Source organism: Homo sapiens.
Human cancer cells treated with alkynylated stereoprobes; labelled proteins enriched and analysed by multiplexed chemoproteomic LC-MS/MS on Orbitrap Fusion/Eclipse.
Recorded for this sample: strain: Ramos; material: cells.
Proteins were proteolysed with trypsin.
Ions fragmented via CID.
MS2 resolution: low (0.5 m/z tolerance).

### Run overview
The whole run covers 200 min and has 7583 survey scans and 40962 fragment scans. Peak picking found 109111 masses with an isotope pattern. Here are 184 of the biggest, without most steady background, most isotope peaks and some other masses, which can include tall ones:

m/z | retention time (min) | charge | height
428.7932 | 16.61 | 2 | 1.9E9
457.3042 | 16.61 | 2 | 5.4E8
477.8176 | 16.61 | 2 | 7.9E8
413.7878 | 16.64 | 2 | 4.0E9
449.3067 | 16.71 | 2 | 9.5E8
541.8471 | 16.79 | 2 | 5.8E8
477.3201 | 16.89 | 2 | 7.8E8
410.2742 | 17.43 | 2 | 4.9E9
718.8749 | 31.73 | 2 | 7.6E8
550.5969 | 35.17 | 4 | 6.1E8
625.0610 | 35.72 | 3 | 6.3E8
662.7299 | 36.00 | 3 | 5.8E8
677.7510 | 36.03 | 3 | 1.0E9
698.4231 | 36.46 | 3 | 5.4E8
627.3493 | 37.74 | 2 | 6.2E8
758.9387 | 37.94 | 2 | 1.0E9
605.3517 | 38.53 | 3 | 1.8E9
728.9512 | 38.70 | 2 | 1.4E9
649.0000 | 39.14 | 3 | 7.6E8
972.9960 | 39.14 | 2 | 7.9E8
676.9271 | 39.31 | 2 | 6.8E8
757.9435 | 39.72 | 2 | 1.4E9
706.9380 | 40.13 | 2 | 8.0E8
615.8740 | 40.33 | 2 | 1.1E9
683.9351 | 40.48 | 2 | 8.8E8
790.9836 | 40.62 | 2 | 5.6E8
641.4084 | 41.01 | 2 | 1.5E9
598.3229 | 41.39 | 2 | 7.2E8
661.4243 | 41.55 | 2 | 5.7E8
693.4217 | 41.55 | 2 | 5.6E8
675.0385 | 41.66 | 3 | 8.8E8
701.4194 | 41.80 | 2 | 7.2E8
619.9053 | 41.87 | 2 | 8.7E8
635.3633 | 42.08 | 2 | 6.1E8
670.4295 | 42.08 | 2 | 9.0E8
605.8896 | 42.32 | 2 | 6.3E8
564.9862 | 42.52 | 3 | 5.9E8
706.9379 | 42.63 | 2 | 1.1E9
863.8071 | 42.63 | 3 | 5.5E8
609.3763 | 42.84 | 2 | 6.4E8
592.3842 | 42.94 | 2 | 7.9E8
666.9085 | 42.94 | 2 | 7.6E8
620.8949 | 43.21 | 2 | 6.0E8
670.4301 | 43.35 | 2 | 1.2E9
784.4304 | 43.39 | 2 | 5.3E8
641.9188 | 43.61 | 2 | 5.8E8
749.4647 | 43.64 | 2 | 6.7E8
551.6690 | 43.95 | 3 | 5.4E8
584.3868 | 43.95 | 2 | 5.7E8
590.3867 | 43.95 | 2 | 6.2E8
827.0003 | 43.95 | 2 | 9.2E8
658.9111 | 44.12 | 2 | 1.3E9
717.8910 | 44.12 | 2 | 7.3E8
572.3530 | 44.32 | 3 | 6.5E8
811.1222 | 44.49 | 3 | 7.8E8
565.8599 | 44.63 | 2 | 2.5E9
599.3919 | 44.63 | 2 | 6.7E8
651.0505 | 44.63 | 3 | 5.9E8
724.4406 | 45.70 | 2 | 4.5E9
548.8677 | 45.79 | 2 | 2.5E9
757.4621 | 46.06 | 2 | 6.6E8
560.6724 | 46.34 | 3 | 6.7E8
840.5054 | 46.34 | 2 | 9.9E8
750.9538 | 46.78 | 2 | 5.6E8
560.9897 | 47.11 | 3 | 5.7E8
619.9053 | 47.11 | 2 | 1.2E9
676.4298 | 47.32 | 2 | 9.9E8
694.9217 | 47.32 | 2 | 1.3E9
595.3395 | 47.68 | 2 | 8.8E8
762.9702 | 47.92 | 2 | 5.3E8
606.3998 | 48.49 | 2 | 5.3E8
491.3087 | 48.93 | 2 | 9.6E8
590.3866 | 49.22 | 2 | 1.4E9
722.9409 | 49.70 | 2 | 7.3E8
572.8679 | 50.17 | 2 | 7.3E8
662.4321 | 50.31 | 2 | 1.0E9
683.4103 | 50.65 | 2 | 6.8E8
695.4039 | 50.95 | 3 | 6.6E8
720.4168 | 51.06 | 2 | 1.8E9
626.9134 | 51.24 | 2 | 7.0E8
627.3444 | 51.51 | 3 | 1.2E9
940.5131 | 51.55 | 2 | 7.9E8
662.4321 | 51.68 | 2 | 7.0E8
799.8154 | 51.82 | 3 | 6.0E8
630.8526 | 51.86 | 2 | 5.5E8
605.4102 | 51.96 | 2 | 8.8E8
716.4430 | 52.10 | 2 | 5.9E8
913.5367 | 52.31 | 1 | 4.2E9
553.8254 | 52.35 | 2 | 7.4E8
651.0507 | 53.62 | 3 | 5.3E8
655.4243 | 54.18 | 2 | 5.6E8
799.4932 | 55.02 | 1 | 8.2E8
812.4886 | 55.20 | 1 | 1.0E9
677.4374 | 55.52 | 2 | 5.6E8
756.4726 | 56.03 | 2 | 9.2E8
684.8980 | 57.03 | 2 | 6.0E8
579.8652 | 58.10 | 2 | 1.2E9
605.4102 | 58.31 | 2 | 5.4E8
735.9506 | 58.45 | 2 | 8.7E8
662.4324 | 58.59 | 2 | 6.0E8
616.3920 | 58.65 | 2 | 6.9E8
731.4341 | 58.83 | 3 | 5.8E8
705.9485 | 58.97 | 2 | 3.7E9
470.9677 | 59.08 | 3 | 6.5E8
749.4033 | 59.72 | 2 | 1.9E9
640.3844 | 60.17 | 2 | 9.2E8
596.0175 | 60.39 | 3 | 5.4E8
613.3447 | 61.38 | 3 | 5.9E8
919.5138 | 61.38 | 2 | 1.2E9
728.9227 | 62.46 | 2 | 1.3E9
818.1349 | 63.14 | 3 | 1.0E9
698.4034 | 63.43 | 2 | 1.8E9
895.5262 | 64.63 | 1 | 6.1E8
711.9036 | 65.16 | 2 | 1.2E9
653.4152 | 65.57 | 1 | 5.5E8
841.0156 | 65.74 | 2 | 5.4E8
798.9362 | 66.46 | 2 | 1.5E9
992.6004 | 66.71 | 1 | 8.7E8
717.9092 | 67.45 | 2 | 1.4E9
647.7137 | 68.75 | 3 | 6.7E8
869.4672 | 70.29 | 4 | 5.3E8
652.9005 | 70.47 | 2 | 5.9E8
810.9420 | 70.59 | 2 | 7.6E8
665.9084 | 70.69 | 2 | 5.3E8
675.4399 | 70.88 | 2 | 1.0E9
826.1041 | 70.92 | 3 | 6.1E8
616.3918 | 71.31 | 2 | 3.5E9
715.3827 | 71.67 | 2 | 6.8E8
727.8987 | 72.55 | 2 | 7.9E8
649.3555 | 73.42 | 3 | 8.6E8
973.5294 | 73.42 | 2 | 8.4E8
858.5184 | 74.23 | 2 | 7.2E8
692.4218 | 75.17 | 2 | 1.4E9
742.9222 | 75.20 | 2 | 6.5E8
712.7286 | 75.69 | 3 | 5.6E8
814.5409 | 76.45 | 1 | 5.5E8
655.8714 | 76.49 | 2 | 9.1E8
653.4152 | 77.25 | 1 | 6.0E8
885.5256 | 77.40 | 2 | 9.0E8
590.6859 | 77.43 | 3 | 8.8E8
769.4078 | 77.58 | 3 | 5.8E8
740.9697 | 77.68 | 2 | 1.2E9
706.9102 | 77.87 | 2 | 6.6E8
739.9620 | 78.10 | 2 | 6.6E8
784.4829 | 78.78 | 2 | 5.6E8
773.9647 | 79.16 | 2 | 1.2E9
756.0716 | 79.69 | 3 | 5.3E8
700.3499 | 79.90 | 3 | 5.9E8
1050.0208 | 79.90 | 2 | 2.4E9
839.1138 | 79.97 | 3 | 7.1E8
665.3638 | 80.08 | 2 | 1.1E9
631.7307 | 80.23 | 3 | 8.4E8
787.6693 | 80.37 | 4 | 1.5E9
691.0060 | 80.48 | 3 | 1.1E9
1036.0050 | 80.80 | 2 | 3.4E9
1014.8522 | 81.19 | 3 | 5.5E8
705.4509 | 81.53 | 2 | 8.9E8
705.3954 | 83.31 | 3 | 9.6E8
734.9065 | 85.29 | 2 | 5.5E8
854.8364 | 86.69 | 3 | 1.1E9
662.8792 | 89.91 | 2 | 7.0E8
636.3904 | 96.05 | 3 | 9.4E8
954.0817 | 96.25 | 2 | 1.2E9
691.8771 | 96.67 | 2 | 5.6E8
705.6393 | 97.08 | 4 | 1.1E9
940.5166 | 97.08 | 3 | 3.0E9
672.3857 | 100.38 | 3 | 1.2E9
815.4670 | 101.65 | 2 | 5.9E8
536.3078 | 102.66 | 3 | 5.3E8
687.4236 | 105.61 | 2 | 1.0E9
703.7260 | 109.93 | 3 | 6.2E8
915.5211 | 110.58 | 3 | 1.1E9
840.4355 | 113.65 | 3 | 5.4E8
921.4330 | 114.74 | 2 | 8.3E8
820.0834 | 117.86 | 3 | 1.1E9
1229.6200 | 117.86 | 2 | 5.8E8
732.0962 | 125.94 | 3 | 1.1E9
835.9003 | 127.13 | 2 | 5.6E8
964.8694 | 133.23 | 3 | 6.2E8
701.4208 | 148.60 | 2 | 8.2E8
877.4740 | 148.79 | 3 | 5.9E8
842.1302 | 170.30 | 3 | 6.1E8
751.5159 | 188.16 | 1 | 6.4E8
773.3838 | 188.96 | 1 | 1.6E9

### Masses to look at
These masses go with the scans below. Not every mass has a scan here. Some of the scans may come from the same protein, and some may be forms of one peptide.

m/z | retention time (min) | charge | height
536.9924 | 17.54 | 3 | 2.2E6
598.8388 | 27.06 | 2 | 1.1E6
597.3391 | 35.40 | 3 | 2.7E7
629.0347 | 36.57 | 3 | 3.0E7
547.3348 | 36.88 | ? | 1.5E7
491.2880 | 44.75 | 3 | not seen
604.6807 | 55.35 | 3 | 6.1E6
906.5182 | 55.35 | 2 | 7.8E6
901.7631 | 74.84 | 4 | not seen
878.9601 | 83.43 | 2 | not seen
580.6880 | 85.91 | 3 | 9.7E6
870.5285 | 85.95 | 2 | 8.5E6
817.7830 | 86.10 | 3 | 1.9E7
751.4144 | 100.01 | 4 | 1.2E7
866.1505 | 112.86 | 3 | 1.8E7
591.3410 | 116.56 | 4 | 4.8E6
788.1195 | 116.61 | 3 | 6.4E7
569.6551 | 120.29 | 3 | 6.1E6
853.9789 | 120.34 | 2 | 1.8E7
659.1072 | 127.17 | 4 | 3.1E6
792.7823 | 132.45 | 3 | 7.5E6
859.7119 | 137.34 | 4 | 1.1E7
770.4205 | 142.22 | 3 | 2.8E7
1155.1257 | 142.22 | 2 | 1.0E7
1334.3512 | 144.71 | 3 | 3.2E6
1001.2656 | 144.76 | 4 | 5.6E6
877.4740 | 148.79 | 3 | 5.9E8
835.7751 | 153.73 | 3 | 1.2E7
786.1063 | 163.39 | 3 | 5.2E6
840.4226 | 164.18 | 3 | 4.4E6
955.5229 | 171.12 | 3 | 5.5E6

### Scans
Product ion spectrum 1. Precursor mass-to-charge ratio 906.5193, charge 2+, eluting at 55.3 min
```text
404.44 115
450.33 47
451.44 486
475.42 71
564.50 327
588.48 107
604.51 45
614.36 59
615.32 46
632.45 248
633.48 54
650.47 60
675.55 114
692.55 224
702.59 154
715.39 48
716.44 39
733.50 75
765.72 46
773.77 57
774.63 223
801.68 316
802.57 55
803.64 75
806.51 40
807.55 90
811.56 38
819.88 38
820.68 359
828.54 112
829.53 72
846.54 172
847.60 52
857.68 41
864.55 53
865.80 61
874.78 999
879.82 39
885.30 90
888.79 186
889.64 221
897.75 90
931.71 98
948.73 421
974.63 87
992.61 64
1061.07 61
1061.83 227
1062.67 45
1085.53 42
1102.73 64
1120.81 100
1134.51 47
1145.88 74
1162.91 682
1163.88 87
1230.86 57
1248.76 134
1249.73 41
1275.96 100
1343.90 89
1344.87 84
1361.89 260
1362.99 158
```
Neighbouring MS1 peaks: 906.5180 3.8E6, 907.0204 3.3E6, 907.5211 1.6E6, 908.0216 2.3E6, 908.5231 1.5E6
First choice: TYNASITLQQQLK(+304.21)
P(correct): 99%
Protein: DNA topoisomerase 1 (TOP1, P11387)
Peaks accounted for: 450.33 b4 | 451.44 y1 | 564.50 y2 | 632.45 b6-H2O | 650.47 b6 | 675.55 y3-NH3 | 692.55 y3 | 733.50 b7-H2O | 774.63 y11 2+ | 803.64 y4-NH3 | 820.68 y4 | 846.54 b8-H2O | 864.55 b8 | 897.75 precursor-H2O 2+ | 931.71 y5-NH3 | 948.73 y5 | 974.63 b9-H2O | 992.61 b9 | 1061.83 y6 | 1062.67 y6 M+1 | 1102.73 b10-H2O | 1120.81 b10 | 1145.88 y7-NH3 | 1162.91 y7 | 1163.88 y7 M+1 | 1230.86 b11-H2O | 1248.76 b11 | 1249.73 b11 M+1 | 1275.96 y8 | 1343.90 b12-H2O | 1361.89 b12 | 1362.99 y9

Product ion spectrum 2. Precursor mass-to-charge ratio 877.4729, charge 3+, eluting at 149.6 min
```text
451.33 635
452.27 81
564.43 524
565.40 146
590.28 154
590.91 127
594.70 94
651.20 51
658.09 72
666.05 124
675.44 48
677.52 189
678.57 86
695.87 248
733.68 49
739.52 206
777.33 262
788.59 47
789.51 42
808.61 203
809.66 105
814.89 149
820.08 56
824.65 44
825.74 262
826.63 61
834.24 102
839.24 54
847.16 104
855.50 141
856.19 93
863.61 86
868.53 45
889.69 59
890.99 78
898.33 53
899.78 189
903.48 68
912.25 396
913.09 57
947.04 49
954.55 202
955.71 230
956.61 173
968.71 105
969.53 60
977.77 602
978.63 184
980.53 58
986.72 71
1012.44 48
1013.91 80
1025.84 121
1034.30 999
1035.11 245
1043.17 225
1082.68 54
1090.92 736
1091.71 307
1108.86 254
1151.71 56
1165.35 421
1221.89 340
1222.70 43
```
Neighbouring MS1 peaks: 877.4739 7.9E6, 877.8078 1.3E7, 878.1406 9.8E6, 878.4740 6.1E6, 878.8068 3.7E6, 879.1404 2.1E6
First choice: (+304.21)-GTVLLADNVIC(+47.98)PGAPDFLAHVR
P(correct): 35%
Competing matches: (+304.21)-PMLSTVGSFLQDLQNEDK(+304.21) (confidence 5%)
More than one peptide fits the precursor and some of the fragments.
Protein: Catechol O-methyltransferase (COMT, P21964), if the peptide is right
Peaks accounted for, assuming the first: 590.28 y11 2+ | 666.05 y12 2+ | 675.44 b4 | 788.59 b5 | 954.55 y8 | 1082.68 y10

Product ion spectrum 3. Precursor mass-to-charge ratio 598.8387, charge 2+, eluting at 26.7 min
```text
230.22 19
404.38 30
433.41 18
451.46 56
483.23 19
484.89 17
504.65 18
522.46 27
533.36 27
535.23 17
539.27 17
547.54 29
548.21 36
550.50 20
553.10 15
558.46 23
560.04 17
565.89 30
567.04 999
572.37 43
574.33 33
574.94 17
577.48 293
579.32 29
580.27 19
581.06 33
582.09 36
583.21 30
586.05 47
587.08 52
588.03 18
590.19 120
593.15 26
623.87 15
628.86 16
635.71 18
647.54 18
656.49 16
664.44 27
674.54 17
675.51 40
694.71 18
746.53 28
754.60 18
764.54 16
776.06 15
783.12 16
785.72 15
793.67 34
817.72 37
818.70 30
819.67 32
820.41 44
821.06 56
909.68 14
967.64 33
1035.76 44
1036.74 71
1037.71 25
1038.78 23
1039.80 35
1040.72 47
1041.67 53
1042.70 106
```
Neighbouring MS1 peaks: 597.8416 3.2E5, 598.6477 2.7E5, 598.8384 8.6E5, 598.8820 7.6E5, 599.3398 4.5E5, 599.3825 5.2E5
First choice: (+304.21)-QLESM(+15.99)IR
P(correct): 55%
Peaks accounted for: 522.46 y4 | 675.51 b3 | 746.53 y6-H2O

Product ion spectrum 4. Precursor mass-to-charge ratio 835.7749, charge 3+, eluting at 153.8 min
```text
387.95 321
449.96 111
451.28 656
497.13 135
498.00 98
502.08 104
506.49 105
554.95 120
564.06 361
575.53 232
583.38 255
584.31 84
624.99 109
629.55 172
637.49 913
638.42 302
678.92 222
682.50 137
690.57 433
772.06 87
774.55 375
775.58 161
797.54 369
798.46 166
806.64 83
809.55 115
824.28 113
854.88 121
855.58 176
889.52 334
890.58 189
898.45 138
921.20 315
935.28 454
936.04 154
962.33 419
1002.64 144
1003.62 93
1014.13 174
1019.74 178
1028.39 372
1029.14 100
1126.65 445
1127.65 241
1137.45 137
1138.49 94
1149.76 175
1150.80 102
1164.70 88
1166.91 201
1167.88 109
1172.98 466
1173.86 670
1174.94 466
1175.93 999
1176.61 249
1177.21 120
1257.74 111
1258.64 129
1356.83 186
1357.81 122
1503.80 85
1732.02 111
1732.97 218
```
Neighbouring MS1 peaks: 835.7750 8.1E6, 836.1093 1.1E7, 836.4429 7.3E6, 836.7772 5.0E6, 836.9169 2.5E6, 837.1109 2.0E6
First choice: (+304.21)-YDVDTLDMVFLDHWK(+304.21)
P(correct): 99%
Protein: Catechol O-methyltransferase (COMT, P21964)
Peaks accounted for: 387.95 y3 2+ | 449.96 b5 2+ | 451.28 y1 | 502.08 y5 2+ | 506.49 b6 2+ | 554.95 b7-H2O 2+ | 564.06 b7 2+ | 575.53 y6 2+ | 583.38 b2 | 584.31 b2 M+1 | 624.99 y7 2+ | 629.55 b8 2+ | 637.49 y2 | 638.42 y2 M+1 | 678.92 b9 2+ | 682.50 b3 | 690.57 y8 2+ | 774.55 y3 | 775.58 y3 M+1 | 797.54 b4 | 798.46 b4 M+1 | 854.88 y11 2+ | 889.52 y4 | 890.58 y4 M+1 | 898.45 b5 | 935.28 b13 2+ | 962.33 y13 2+ | 1002.64 y5 | 1003.62 y5 M+1 | 1019.74 y14 2+ | 1028.39 b14 2+ | 1126.65 b7 | 1127.65 b7 M+1 | 1149.76 y6 | 1150.80 y6 M+1 | 1257.74 b8 | 1356.83 b9 | 1357.81 b9 M+1 | 1503.80 b10 | 1732.02 b12

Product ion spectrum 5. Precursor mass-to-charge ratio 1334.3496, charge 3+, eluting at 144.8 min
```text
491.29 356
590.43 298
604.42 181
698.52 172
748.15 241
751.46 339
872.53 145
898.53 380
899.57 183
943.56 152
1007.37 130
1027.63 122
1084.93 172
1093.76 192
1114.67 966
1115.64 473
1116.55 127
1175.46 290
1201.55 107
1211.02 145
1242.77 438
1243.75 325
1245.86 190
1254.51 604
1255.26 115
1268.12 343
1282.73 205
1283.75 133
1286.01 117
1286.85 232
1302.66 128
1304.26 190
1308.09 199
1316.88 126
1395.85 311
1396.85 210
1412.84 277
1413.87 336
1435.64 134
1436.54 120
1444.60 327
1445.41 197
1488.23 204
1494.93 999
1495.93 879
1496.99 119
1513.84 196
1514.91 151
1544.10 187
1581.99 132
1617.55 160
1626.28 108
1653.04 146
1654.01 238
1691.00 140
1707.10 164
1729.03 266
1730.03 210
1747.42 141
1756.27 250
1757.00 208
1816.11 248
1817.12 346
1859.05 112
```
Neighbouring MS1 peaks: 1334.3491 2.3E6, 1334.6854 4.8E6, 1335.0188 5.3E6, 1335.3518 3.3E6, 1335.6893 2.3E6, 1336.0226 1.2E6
First choice: (+304.21)-VGEPGQAGNPALVSAYGTGLEGGTTGIQSEFFINTTR
P(correct): 99%
Protein: Filamin-B (FLNB, O75369)
Peaks accounted for: 491.29 y4 | 590.43 b3 | 604.42 y5 | 748.15 b13 2+ | 751.46 y6 | 872.53 b6 | 898.53 y7 | 899.57 y7 M+1 | 943.56 b7 | 1027.63 y8 | 1093.76 y21 2+ | 1114.67 y9 or b9 | 1175.46 y22 2+ | 1211.02 y23 2+ | 1242.77 y10 | 1243.75 y10 M+1 | 1254.51 y24 2+ | 1282.73 b11 | 1283.75 b11 M+1 | 1395.85 b12 or y27 2+ | 1412.84 y12 | 1444.60 y28 2+ or b28 2+ | 1488.23 b29 2+ | 1494.93 b13 | 1495.93 b13 M+1 | 1513.84 y13 | 1514.91 y13 M+1 | 1581.99 b14 | 1626.28 b31 2+ | 1653.04 b15 | 1654.01 y15-H2O | 1729.03 y16 | 1730.03 y16 M+1 | 1756.27 b33 2+ | 1816.11 b16 | 1817.12 b16 M+1

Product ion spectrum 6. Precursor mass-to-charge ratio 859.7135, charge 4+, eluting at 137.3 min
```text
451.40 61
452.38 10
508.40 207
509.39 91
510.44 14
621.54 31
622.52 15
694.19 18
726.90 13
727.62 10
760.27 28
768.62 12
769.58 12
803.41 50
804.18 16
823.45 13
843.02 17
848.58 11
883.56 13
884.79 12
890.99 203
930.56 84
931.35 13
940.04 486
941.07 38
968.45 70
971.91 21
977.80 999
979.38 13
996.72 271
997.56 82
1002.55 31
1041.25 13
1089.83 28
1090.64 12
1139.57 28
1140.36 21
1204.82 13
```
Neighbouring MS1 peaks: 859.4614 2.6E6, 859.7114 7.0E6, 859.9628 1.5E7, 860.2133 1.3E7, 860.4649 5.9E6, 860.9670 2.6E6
First choice: (+304.21)-VEHINLHPELDGQEYVVEFDFLGK(+304.21)
P(correct): 90%
Protein: DNA topoisomerase 1 (TOP1, P11387)
Peaks accounted for: 451.40 y1 | 452.38 y1 M+1 | 508.40 y2 | 509.39 y2 M+1 | 621.54 y3 | 622.52 y3 M+1 | 1089.83 b16 2+ | 1139.57 b17 2+

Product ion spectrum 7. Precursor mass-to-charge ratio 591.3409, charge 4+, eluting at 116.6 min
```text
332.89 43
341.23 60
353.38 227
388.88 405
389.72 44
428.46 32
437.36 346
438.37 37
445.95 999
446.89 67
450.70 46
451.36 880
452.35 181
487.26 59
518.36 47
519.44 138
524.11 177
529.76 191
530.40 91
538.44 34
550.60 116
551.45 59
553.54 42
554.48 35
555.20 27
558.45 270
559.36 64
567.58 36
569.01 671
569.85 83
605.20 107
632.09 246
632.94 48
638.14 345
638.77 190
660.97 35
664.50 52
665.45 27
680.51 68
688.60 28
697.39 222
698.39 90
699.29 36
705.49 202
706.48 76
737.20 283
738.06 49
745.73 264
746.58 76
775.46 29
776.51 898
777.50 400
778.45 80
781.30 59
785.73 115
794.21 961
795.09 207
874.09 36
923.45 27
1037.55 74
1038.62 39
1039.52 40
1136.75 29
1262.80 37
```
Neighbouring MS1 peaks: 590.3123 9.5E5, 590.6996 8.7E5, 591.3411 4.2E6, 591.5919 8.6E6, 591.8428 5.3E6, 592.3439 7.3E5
First choice: (+304.21)-GPVFAPPYEPLPENVK(+304.21)
P(correct): 99%
Protein: DNA topoisomerase 1 (TOP1, P11387)
Peaks accounted for: 332.89 y3 2+ | 353.38 b4 2+ | 388.88 b5 2+ | 437.36 b6 2+ | 445.95 y5 2+ | 451.36 y1 | 452.35 y1 M+1 | 530.40 a3 | 558.45 b3 | 559.36 b3 M+1 | 567.58 b8 2+ | 632.09 b9 2+ | 664.50 y3 | 665.45 y3 M+1 | 680.51 b10 2+ | 705.49 b4 | 706.48 b4 M+1 | 737.20 b11 2+ | 745.73 y10 2+ | 775.46 y4-H2O | 776.51 b5 | 777.50 b5 M+1 | 785.73 b12 2+ | 794.21 y11 2+ | 1262.80 b9

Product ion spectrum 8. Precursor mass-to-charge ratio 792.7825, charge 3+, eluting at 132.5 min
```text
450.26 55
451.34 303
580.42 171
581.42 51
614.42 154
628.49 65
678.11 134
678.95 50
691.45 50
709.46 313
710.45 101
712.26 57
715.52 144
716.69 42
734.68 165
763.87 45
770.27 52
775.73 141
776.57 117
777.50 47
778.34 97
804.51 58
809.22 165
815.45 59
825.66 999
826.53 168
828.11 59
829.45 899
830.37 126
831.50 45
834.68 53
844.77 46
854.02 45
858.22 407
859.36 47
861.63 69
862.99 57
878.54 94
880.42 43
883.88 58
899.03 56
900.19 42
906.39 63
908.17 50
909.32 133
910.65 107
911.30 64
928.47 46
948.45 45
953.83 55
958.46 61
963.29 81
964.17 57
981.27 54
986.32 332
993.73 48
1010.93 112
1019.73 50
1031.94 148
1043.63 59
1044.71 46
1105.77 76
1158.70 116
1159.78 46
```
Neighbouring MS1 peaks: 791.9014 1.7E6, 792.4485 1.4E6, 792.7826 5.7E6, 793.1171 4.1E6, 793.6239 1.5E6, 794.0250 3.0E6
First choice: (+304.21)-YYAIEVDPVLTVEEK(+304.21)
P(correct): 99%
Protein: Cytosolic 5'-nucleotidase 3A (NT5C3A, Q9H0P0)
Peaks accounted for: 451.34 y1 | 580.42 y2 | 581.42 y2 M+1 | 628.49 b8 2+ | 678.11 b9 2+ | 691.45 y3-H2O | 709.46 y3 | 710.45 y3 M+1 | 734.68 b10 2+ | 815.45 b4 | 825.66 b12-H2O 2+ | 899.03 b13 2+ | 1043.63 b6 | 1044.71 b6 M+1 | 1158.70 b7 | 1159.78 b7 M+1

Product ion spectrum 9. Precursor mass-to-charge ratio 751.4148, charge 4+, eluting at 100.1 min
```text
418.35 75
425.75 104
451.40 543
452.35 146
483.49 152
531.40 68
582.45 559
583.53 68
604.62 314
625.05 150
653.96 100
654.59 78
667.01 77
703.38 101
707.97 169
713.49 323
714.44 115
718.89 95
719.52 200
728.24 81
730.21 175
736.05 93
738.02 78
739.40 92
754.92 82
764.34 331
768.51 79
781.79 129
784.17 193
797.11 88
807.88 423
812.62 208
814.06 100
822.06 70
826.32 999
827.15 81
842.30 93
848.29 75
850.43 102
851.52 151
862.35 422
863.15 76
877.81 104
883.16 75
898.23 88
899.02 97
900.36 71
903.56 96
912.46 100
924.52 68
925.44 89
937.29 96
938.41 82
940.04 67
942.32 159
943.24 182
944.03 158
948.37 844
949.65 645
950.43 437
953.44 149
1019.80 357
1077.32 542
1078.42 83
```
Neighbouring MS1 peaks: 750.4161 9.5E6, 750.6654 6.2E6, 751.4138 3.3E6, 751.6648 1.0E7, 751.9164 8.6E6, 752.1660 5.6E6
First choice: (+304.21)-IIEK(+304.21)DVMEGVTVDDHMMK(+304.21)
P(correct): 99%
Protein: DBIRD complex subunit ZNF326 (ZNF326, Q5BKZ1)
Peaks accounted for: 418.35 b1 | 451.40 y1 | 452.35 y1 M+1 | 483.49 y5 2+ | 531.40 b2 | 582.45 y2 | 583.53 y2 M+1 | 604.62 b5 2+ | 653.96 b6 2+ | 713.49 y3 | 714.44 y3 M+1 | 718.89 y10 2+ | 764.34 b15 3+ | 807.88 b16 3+ | 812.62 b9 2+ | 850.43 y4 | 862.35 b10 2+ | 912.46 b11 2+ | 1019.80 b13 2+ | 1077.32 b14 2+

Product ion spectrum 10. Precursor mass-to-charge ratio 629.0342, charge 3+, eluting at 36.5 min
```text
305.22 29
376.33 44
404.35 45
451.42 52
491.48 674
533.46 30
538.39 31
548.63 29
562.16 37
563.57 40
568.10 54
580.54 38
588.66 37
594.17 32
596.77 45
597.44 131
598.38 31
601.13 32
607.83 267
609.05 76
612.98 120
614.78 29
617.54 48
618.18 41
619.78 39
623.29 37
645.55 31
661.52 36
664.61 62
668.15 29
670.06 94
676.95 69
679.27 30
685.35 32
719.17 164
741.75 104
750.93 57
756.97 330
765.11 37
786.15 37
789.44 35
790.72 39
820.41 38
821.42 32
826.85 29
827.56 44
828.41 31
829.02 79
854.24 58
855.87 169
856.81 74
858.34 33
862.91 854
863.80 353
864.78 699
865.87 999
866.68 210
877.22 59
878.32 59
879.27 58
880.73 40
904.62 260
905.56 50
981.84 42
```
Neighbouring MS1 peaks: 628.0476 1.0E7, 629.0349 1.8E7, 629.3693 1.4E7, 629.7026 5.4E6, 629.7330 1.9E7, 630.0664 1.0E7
First choice: (+304.21)-VEQQDNFLK(+304.21)R
P(correct): 98%
Protein: mRNA export factor GLE1 (GLE1, Q53GS7)
Peaks accounted for: 376.33 a1 | 404.35 b1 | 491.48 y5 2+ | 533.46 b2 | 612.98 y7 2+ | 661.52 b3 | 676.95 y8 2+ | 741.75 y9 2+ | 789.44 b4 | 855.87 b9 2+ | 904.62 b5 | 905.56 b5 M+1

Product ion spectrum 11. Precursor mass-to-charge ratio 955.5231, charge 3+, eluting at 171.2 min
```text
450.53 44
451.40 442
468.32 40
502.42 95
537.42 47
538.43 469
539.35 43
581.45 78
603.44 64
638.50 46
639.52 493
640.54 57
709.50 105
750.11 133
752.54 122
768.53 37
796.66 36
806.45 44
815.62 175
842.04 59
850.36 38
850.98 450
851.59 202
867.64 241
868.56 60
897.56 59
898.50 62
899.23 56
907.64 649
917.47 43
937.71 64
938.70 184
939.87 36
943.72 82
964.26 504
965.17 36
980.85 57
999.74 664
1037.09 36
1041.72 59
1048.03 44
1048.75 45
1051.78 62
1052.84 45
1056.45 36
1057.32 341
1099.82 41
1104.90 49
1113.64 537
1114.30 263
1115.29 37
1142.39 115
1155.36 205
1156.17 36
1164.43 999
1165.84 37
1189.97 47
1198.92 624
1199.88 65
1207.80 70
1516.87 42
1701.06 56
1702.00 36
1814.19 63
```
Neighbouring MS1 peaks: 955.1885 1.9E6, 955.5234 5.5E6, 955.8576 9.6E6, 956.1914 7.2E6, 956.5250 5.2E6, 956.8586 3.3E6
First choice: (+304.21)-YIQSTGSSDDSALALLADITSK(+304.21)
P(correct): 99%
Protein: Zinc finger protein 131 (ZNF131, P52739)
Peaks accounted for: 451.40 y1 | 468.32 b1 | 538.43 y2 | 539.35 y2 M+1 | 581.45 b2 | 639.52 y3 | 640.54 y3 M+1 | 709.50 b3 | 750.11 b12-H2O 2+ | 752.54 y4 | 768.53 a4 | 796.66 b4 | 806.45 b13-H2O 2+ | 815.62 b13 2+ | 842.04 b14-H2O 2+ | 850.98 b14 2+ | 867.64 y5 | 868.56 y5 M+1 | 897.56 b5 | 898.50 b15-H2O 2+ | 907.64 b15 2+ | 938.70 y6 | 939.87 y6 M+1 | 964.26 b16 2+ | 999.74 b17 2+ | 1041.72 b7 | 1051.78 y7 | 1052.84 y7 M+1 | 1057.32 b18 2+ | 1113.64 b19 2+ | 1142.39 y20 2+ | 1155.36 b20-H2O 2+ | 1164.43 b20 2+ | 1198.92 b21-H2O 2+ or y21 2+ | 1207.80 b21 2+ | 1516.87 b12

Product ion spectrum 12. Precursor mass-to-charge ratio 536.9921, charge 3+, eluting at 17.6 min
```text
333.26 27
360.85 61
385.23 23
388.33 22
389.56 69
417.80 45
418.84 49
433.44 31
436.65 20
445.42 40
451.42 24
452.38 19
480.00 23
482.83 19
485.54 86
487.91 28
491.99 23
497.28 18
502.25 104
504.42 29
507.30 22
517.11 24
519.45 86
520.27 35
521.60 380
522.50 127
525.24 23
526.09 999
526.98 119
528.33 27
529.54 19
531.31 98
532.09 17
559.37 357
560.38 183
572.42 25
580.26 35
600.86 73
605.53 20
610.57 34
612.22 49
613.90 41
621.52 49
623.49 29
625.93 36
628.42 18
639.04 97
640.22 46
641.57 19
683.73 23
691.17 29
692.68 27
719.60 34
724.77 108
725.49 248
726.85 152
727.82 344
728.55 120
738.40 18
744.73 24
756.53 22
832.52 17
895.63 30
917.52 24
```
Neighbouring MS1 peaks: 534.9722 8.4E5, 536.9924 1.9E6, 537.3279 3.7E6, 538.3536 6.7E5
First choice: no peptide assigned

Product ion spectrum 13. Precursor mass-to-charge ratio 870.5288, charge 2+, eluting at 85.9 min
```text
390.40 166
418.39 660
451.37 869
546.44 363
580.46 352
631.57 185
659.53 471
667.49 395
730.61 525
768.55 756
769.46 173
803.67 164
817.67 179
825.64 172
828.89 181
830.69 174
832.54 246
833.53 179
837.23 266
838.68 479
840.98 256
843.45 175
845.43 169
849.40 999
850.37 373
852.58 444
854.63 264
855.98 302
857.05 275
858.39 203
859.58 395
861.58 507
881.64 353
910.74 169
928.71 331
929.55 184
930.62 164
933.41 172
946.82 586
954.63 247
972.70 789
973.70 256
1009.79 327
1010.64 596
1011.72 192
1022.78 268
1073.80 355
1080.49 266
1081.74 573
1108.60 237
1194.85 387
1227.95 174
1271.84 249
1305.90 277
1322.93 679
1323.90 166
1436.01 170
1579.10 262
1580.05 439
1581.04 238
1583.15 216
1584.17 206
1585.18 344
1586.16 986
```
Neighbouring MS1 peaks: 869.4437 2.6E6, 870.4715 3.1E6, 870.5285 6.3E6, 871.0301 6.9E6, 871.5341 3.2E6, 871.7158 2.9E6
First choice: (+304.21)-IQLAEITSEK(+304.21)
P(correct): 99%
Protein: GRIP and coiled-coil domain-containing protein 2 (GCC2, Q8IWJ2)
Peaks accounted for: 390.40 a1 | 418.39 b1 | 451.37 y1 | 546.44 b2 | 580.46 y2 | 631.57 a3 | 659.53 b3 | 667.49 y3 | 730.61 b4 | 768.55 y4 | 769.46 y4 M+1 | 859.58 b5 | 861.58 precursor-H2O 2+ | 881.64 y5 | 954.63 b6-H2O | 972.70 b6 | 973.70 b6 M+1 | 1010.64 y6 | 1011.72 y6 M+1 | 1073.80 b7 | 1081.74 y7 | 1194.85 y8 | 1271.84 b9-H2O | 1305.90 y9-NH3 | 1322.93 y9 | 1323.90 y9 M+1

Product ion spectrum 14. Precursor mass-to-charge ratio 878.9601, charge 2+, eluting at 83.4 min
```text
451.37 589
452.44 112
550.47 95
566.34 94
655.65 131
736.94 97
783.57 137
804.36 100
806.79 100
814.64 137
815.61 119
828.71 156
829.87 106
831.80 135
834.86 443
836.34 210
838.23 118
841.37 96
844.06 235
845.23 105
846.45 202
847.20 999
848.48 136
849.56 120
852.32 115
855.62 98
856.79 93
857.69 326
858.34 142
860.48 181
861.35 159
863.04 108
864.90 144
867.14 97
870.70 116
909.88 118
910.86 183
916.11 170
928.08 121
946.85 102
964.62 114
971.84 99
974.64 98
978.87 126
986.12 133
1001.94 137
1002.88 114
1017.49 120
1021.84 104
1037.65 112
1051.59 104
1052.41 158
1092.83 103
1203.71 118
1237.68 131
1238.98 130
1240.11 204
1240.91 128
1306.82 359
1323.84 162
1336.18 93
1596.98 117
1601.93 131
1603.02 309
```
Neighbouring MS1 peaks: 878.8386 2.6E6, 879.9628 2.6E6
First choice: (+304.21)-EGYENFFDK(+304.21)
P(correct): 90%
Protein: Cytosolic 5'-nucleotidase 3A (NT5C3A, Q9H0P0)
Peaks accounted for: 451.37 y1 | 452.44 y1 M+1 | 566.34 y2 | 783.57 b4 | 860.48 y4 | 974.64 y5 | 1306.82 b8 | 1323.84 y8

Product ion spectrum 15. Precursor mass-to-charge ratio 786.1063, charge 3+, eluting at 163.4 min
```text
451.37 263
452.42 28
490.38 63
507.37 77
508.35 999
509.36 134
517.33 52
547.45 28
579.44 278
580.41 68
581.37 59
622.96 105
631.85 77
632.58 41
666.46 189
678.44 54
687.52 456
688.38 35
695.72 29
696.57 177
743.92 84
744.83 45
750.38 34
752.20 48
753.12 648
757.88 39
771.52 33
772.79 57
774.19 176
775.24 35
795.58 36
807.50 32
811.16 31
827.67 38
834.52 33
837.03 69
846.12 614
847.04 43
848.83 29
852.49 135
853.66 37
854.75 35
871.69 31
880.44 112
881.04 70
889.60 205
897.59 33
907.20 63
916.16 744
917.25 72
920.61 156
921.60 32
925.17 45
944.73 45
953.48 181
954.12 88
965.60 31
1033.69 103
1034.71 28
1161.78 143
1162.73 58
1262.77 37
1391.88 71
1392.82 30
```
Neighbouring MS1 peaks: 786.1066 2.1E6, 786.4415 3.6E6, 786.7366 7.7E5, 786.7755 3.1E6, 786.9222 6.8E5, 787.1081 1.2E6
First choice: (+304.21)-EIMEILQTELGESAGK(+304.21)
P(correct): 99%
Protein: GRIP and coiled-coil domain-containing protein 2 (GCC2, Q8IWJ2)
Peaks accounted for: 451.37 y1 | 452.42 y1 M+1 | 490.38 y2-H2O | 508.35 y2 | 509.36 y2 M+1 | 547.45 b2 | 579.44 y3 | 580.41 y3 M+1 | 622.96 b8-H2O 2+ | 666.46 y4 | 678.44 b3 | 687.52 b9-H2O 2+ | 696.57 b9 2+ | 743.92 b10-H2O 2+ | 753.12 b10 2+ | 795.58 y5 | 807.50 b4 | 834.52 y6-H2O | 837.03 b12-H2O 2+ | 846.12 b12 2+ | 852.49 y6 | 853.66 y6 M+1 | 880.44 b13-H2O 2+ | 889.60 b13 2+ | 916.16 b14-H2O 2+ | 920.61 b5 | 921.60 b5 M+1 | 925.17 b14 2+ | 965.60 y7 | 1033.69 b6 | 1034.71 b6 M+1 | 1161.78 b7 | 1162.73 b7 M+1 | 1262.77 b8 | 1391.88 b9 | 1392.82 b9 M+1

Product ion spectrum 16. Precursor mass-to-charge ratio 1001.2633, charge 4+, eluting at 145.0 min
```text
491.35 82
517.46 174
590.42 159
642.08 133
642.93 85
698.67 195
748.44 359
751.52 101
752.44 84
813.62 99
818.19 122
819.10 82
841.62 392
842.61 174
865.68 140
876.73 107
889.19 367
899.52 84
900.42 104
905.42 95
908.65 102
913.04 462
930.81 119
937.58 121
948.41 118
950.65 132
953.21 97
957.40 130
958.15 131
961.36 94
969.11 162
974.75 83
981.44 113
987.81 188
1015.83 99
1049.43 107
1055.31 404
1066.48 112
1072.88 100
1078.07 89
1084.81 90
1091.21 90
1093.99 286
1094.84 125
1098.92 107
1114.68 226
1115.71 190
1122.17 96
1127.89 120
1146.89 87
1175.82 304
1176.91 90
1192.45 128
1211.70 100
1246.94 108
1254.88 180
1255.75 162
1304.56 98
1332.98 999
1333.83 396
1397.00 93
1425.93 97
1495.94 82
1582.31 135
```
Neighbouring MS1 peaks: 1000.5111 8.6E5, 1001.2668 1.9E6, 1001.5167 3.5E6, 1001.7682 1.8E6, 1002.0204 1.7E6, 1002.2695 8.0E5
First choice: (+304.21)-VGEPGQAGN(+0.98)PALVSAYGTGLEGGTTGIQSEFFINTTR
P(correct): 25%
Competing matches: (+304.21)-VGEPGQAGNPALVSAYGTGLEGGTTGIQSEFFIN(+0.98)TTR (confidence 20%); (+304.21)-VGEPGQ(+0.98)AGNPALVSAYGTGLEGGTTGIQSEFFINTTR (confidence 10%)
Too few site-determining ions to place the modification firmly.
Protein: Filamin-B (FLNB, O75369), if the peptide is right
Peaks accounted for, assuming the first: 491.35 y4 | 590.42 b3 | 748.44 b13 2+ | 751.52 y6 | 1093.99 y21 2+ | 1114.68 y9 | 1397.00 b12 | 1495.94 b13

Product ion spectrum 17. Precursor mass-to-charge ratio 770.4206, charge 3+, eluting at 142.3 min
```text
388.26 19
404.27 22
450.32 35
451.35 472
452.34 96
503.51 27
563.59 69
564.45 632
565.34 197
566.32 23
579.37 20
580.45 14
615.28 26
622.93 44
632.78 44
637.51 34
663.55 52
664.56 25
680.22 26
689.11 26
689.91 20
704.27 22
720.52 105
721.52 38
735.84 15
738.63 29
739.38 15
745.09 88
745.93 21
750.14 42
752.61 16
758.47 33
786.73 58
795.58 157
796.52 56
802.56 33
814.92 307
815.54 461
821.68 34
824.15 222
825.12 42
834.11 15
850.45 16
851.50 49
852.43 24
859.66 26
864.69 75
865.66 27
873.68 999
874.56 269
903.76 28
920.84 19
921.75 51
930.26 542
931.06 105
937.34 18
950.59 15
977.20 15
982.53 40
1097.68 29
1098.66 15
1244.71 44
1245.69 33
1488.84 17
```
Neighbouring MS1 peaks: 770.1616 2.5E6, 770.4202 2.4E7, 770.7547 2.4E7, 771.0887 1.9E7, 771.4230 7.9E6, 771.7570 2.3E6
First choice: (+304.21)-VVSNFMDFDETGVLK(+304.21)
P(correct): 99%
Protein: Cytosolic 5'-nucleotidase 3A (NT5C3A, Q9H0P0)
Peaks accounted for: 404.27 b1 | 451.35 y1 | 452.34 y1 M+1 | 503.51 b2 | 564.45 y2 | 565.34 y2 M+1 | 622.93 b8 2+ | 663.55 y3 | 720.52 y4 | 721.52 y4 M+1 | 745.09 b10 2+ | 795.58 b11 2+ | 814.92 b12-H2O 2+ | 821.68 y5 | 824.15 b12 2+ | 851.50 b5 | 852.43 b5 M+1 | 873.68 b13 2+ | 930.26 b14 2+ | 950.59 y6 | 982.53 b6 | 1097.68 b7 | 1098.66 b7 M+1 | 1244.71 b8 | 1245.69 b8 M+1

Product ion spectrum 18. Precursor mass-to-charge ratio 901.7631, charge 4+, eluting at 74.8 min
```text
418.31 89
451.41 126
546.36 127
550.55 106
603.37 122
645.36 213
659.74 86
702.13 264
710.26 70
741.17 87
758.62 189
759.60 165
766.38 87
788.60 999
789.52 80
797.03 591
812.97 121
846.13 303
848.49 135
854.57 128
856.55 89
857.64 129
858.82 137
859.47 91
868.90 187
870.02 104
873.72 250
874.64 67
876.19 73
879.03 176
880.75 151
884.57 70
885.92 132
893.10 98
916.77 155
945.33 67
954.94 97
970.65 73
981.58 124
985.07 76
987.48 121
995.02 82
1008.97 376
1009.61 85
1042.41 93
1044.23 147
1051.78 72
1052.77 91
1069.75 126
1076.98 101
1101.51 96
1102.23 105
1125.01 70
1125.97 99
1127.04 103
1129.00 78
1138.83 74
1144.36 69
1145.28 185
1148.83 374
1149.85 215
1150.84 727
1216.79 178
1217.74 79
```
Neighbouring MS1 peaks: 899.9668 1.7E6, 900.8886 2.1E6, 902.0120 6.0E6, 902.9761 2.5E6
First choice: (+304.21)-AVVAPVEK(+304.21)PK(+304.21)PEDDFPDNYEK(+304.21)
P(correct): 99%
Protein: Serine/threonine-protein phosphatase 4 regulatory subunit 3B (PPP4R3B, Q5MIZ7)
Peaks accounted for: 451.41 y1 | 702.13 b8 2+ | 788.60 y10 2+ | 797.03 b14 3+ | 846.13 b15 3+ | 857.64 y4 | 970.65 b7 | 987.48 y17 3+ | 1008.97 b19 3+ | 1044.23 y19 3+ or y12-H2O 2+ | 1051.78 y6-H2O | 1069.75 y6 | 1216.79 y7 | 1217.74 y7 M+1

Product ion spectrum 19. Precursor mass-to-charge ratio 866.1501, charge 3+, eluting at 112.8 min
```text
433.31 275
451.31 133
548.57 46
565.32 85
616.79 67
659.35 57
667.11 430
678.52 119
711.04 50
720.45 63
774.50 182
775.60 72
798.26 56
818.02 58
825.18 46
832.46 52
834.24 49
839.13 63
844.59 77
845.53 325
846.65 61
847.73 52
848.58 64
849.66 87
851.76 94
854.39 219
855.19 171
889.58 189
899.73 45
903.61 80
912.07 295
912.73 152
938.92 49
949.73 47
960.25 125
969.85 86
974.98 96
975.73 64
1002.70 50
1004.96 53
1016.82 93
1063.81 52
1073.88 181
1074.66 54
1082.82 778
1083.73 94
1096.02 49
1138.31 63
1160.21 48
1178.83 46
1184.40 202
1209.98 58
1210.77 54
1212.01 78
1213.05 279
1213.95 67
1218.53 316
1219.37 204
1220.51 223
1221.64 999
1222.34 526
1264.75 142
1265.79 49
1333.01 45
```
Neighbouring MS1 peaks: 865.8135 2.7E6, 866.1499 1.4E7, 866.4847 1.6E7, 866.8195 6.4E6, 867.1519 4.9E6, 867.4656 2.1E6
First choice: (+304.21)-QPEDDLFDRLNTGILNK(+304.21)
P(correct): 99%
Protein: DNA topoisomerase 1 (TOP1, P11387)
Peaks accounted for: 433.31 b1 | 451.31 y1 | 565.32 y2 | 659.35 b3 | 667.11 y9 2+ | 678.52 y3 | 711.04 b9 2+ | 774.50 b4 | 775.60 b4 M+1 | 798.26 y11 2+ | 845.53 y12-H2O 2+ | 848.58 y5 | 854.39 y12 2+ | 889.58 b5 | 912.07 y13 2+ | 949.73 y6 | 960.25 b14 2+ | 969.85 y14 2+ | 1002.70 b6 | 1016.82 b15 2+ | 1063.81 y7 | 1073.88 b16 2+ or y16-H2O 2+ | 1082.82 y16 2+ | 1264.75 b8 | 1265.79 b8 M+1 | 1333.01 y9

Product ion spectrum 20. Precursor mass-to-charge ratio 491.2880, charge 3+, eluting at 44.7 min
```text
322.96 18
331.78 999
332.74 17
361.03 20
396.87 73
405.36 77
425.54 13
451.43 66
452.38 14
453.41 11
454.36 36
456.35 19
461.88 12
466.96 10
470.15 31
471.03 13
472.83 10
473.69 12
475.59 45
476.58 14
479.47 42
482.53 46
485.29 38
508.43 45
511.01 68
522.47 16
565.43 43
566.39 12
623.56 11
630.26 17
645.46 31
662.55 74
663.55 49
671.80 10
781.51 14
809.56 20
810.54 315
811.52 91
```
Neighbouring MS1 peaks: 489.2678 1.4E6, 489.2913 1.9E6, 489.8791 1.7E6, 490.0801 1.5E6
First choice: (+304.21)-GDVSFPGGK(+304.21)
P(correct): 99%
Protein: Mitochondrial coenzyme A diphosphatase NUDT8 (NUDT8, Q8WV74)
Peaks accounted for: 331.78 y4 2+ | 405.36 y5 2+ | 451.43 y1 | 452.38 y1 M+1 | 454.36 b6 2+ | 508.43 y2 | 565.43 y3 | 566.39 y3 M+1 | 662.55 y4 | 810.54 b5 | 811.52 b5 M+1

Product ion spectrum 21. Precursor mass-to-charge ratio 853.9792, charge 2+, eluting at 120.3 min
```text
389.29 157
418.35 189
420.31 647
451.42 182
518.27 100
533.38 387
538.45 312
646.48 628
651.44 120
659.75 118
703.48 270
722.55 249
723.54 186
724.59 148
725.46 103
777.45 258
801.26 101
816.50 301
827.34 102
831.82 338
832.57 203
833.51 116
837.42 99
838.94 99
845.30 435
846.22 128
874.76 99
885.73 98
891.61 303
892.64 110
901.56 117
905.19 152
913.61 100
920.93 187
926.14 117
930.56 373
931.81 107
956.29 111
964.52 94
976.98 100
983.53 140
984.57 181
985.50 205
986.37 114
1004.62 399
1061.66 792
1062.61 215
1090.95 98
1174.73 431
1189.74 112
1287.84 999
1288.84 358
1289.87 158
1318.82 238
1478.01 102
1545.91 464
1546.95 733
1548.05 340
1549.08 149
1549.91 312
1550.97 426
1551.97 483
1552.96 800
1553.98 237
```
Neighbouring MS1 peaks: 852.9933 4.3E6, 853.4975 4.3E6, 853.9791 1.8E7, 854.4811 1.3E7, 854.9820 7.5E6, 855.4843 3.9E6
First choice: (+304.21)-DLLMNLGQEITR
P(correct): 99%
Protein: mRNA export factor GLE1 (GLE1, Q53GS7)
Peaks accounted for: 389.29 y3 | 420.31 b1 | 518.27 y4 | 533.38 b2 | 646.48 b3 or y5 | 703.48 y6 | 777.45 b4 | 816.50 y7 | 845.30 precursor-H2O 2+ | 891.61 b5 | 892.64 b5 M+1 | 930.56 y8 | 1004.62 b6 | 1061.66 y9 or b7 | 1174.73 y10 | 1189.74 b8 | 1287.84 y11 | 1288.84 y11 M+1 | 1318.82 b9

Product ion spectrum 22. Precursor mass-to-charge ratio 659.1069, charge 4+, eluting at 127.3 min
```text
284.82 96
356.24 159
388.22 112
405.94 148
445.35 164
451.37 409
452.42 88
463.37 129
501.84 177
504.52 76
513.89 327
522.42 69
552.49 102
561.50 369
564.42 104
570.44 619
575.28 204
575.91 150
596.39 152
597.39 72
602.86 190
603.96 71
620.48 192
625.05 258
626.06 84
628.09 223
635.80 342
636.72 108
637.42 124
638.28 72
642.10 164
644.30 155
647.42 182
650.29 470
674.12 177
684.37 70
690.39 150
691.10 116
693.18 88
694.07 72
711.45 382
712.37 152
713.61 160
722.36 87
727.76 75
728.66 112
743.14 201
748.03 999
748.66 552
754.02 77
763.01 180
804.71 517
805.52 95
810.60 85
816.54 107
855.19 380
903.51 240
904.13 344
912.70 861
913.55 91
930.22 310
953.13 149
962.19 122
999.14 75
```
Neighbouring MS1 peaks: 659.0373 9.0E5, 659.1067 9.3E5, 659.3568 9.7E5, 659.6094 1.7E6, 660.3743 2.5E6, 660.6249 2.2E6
Compared with scan 4, this peptide measures about 128.10 Da heavier. The peaks in common include scan 4's y1, y2, y5 2+, y7 2+, y8 2+, y11 2+ and y13 2+. Shifted by that mass, divided by the ion's charge: that scan's b2 to 711.45 (b3 here), b3 to 810.60 (b4 here), b5 2+ to 513.89 (b6 2+ here), b7 2+ to 628.09 (b8 2+ here), b9 2+ to 743.14 (b10 2+ here).
First choice: K(+304.21)YDVDTLDMVFLDHWK(+304.21)
P(correct): 98%
Protein: Catechol O-methyltransferase (COMT, P21964)
Peaks accounted for: 356.24 b3 2+ | 405.94 b4 2+ | 445.35 y4 2+ | 451.37 y1 | 452.42 y1 M+1 | 463.37 b5 2+ | 501.84 y5 2+ | 513.89 b6 2+ | 570.44 b7 2+ or y11 3+ | 596.39 b2 | 597.39 b2 M+1 | 625.05 y7 2+ | 628.09 b8 2+ | 637.42 y2 | 684.37 b9-H2O 2+ | 690.39 y8 2+ | 711.45 b3 | 712.37 b3 M+1 | 743.14 b10 2+ | 748.03 y9 2+ | 804.71 y10 2+ | 810.60 b4 | 816.54 b11 2+ | 855.19 y11 2+ | 912.70 y12 2+ | 962.19 y13 2+ | 999.14 b14 2+

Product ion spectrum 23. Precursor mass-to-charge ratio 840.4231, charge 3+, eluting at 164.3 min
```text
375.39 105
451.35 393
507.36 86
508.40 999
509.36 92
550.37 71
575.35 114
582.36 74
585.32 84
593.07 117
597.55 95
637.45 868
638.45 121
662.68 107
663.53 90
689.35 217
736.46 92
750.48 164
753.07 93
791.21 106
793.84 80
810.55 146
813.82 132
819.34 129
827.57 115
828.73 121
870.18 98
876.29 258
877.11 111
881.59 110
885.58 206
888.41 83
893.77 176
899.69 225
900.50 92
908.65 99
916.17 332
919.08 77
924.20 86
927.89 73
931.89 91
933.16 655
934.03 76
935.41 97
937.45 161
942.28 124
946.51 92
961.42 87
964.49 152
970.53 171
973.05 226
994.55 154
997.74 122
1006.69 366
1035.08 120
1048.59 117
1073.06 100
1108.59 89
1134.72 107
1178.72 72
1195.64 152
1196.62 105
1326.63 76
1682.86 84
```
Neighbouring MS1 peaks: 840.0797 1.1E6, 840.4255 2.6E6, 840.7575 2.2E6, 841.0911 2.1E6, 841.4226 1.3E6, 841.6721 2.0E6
First choice: VFQAENPFDFMENISLEGK(+304.21)
P(correct): 99%
Protein: Ribonucleoside-diphosphate reductase subunit M2 B (RRM2B, Q7LG56)
Peaks accounted for: 451.35 y1 | 508.40 y2 | 509.36 y2 M+1 | 575.35 b5 | 597.55 y8 2+ | 637.45 y3 | 638.45 y3 M+1 | 689.35 b6 | 736.46 y10 2+ | 750.48 y4 | 793.84 y11 2+ | 885.58 b15 2+ | 916.17 y13 2+ | 933.16 b16-H2O 2+ | 942.28 b16 2+ | 973.05 y14 2+ | 1006.69 b17 2+ | 1035.08 b18 2+ | 1048.59 b9 | 1073.06 y16 2+ | 1195.64 b10 | 1196.62 b10 M+1 | 1326.63 b11 | 1682.86 b14

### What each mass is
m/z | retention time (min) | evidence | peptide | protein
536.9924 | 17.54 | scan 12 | unknown | -
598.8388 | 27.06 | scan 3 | (+304.21)-QLESM(+15.99)IR (uncertain) | -
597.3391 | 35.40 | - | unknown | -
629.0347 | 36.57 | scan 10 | (+304.21)-VEQQDNFLK(+304.21)R | GLE1
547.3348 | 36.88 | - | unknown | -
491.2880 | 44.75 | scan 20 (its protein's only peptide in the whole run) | (+304.21)-GDVSFPGGK(+304.21) | NUDT8 (rests on one peptide)
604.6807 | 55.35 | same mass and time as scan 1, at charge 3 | TYNASITLQQQLK(+304.21) | TOP1
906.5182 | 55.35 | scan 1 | TYNASITLQQQLK(+304.21) | TOP1
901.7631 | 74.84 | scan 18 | (+304.21)-AVVAPVEK(+304.21)PK(+304.21)PEDDFPDNYEK(+304.21) | PPP4R3B
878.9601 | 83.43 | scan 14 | (+304.21)-EGYENFFDK(+304.21) | NT5C3A
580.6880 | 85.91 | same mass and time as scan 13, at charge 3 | (+304.21)-IQLAEITSEK(+304.21) | GCC2
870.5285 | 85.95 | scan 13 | (+304.21)-IQLAEITSEK(+304.21) | GCC2
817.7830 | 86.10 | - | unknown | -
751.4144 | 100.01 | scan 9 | (+304.21)-IIEK(+304.21)DVMEGVTVDDHMMK(+304.21) | ZNF326
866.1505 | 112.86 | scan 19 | (+304.21)-QPEDDLFDRLNTGILNK(+304.21) | TOP1
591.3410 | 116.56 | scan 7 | (+304.21)-GPVFAPPYEPLPENVK(+304.21) | TOP1
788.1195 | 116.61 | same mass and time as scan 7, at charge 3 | (+304.21)-GPVFAPPYEPLPENVK(+304.21) | TOP1
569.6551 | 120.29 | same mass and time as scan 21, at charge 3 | (+304.21)-DLLMNLGQEITR | GLE1
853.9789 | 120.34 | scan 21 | (+304.21)-DLLMNLGQEITR | GLE1
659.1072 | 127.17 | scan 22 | K(+304.21)YDVDTLDMVFLDHWK(+304.21) | COMT
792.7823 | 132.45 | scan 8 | (+304.21)-YYAIEVDPVLTVEEK(+304.21) | NT5C3A
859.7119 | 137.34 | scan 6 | (+304.21)-VEHINLHPELDGQEYVVEFDFLGK(+304.21) | TOP1
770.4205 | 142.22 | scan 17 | (+304.21)-VVSNFMDFDETGVLK(+304.21) | NT5C3A
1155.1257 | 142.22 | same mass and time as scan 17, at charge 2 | (+304.21)-VVSNFMDFDETGVLK(+304.21) | NT5C3A
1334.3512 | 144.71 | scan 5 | (+304.21)-VGEPGQAGNPALVSAYGTGLEGGTTGIQSEFFINTTR | FLNB
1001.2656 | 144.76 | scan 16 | (+304.21)-VGEPGQAGN(+0.98)PALVSAYGTGLEGGTTGIQSEFFINTTR (only a guess) | FLNB, if the peptide is right
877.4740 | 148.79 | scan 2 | (+304.21)-GTVLLADNVIC(+47.98)PGAPDFLAHVR (only a guess) | COMT, if the peptide is right
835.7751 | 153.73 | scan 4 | (+304.21)-YDVDTLDMVFLDHWK(+304.21) | COMT
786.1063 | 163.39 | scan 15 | (+304.21)-EIMEILQTELGESAGK(+304.21) | GCC2
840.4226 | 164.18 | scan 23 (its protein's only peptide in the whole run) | VFQAENPFDFMENISLEGK(+304.21) | RRM2B (rests on one peptide)
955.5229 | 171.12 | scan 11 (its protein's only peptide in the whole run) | (+304.21)-YIQSTGSSDDSALALLADITSK(+304.21) | ZNF131 (rests on one peptide)

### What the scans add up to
- Scans 1, 6, 7 and 19: 4 peptides of DNA topoisomerase 1 (TOP1, P11387). These scans cover residues 224-239, 509-532, 559-575 and 591-603 of its 765 residues.
- Scans 4 and 22: 2 peptides of Catechol O-methyltransferase (COMT, P21964). These scans cover residues 179-194 of its 271 residues. Scan 2 may belong here too.
- Scans 8, 14 and 17: 3 peptides of Cytosolic 5'-nucleotidase 3A (NT5C3A, Q9H0P0). These scans cover residues 131-145, 183-191 and 226-240 of its 336 residues.
- Scans 10 and 21: 2 peptides of mRNA export factor GLE1 (GLE1, Q53GS7). These scans cover residues 320-331 and 560-569 of its 698 residues.
- Scans 13 and 15: 2 peptides of GRIP and coiled-coil domain-containing protein 2 (GCC2, Q8IWJ2). These scans cover residues 485-500 and 1265-1274 of its 1684 residues.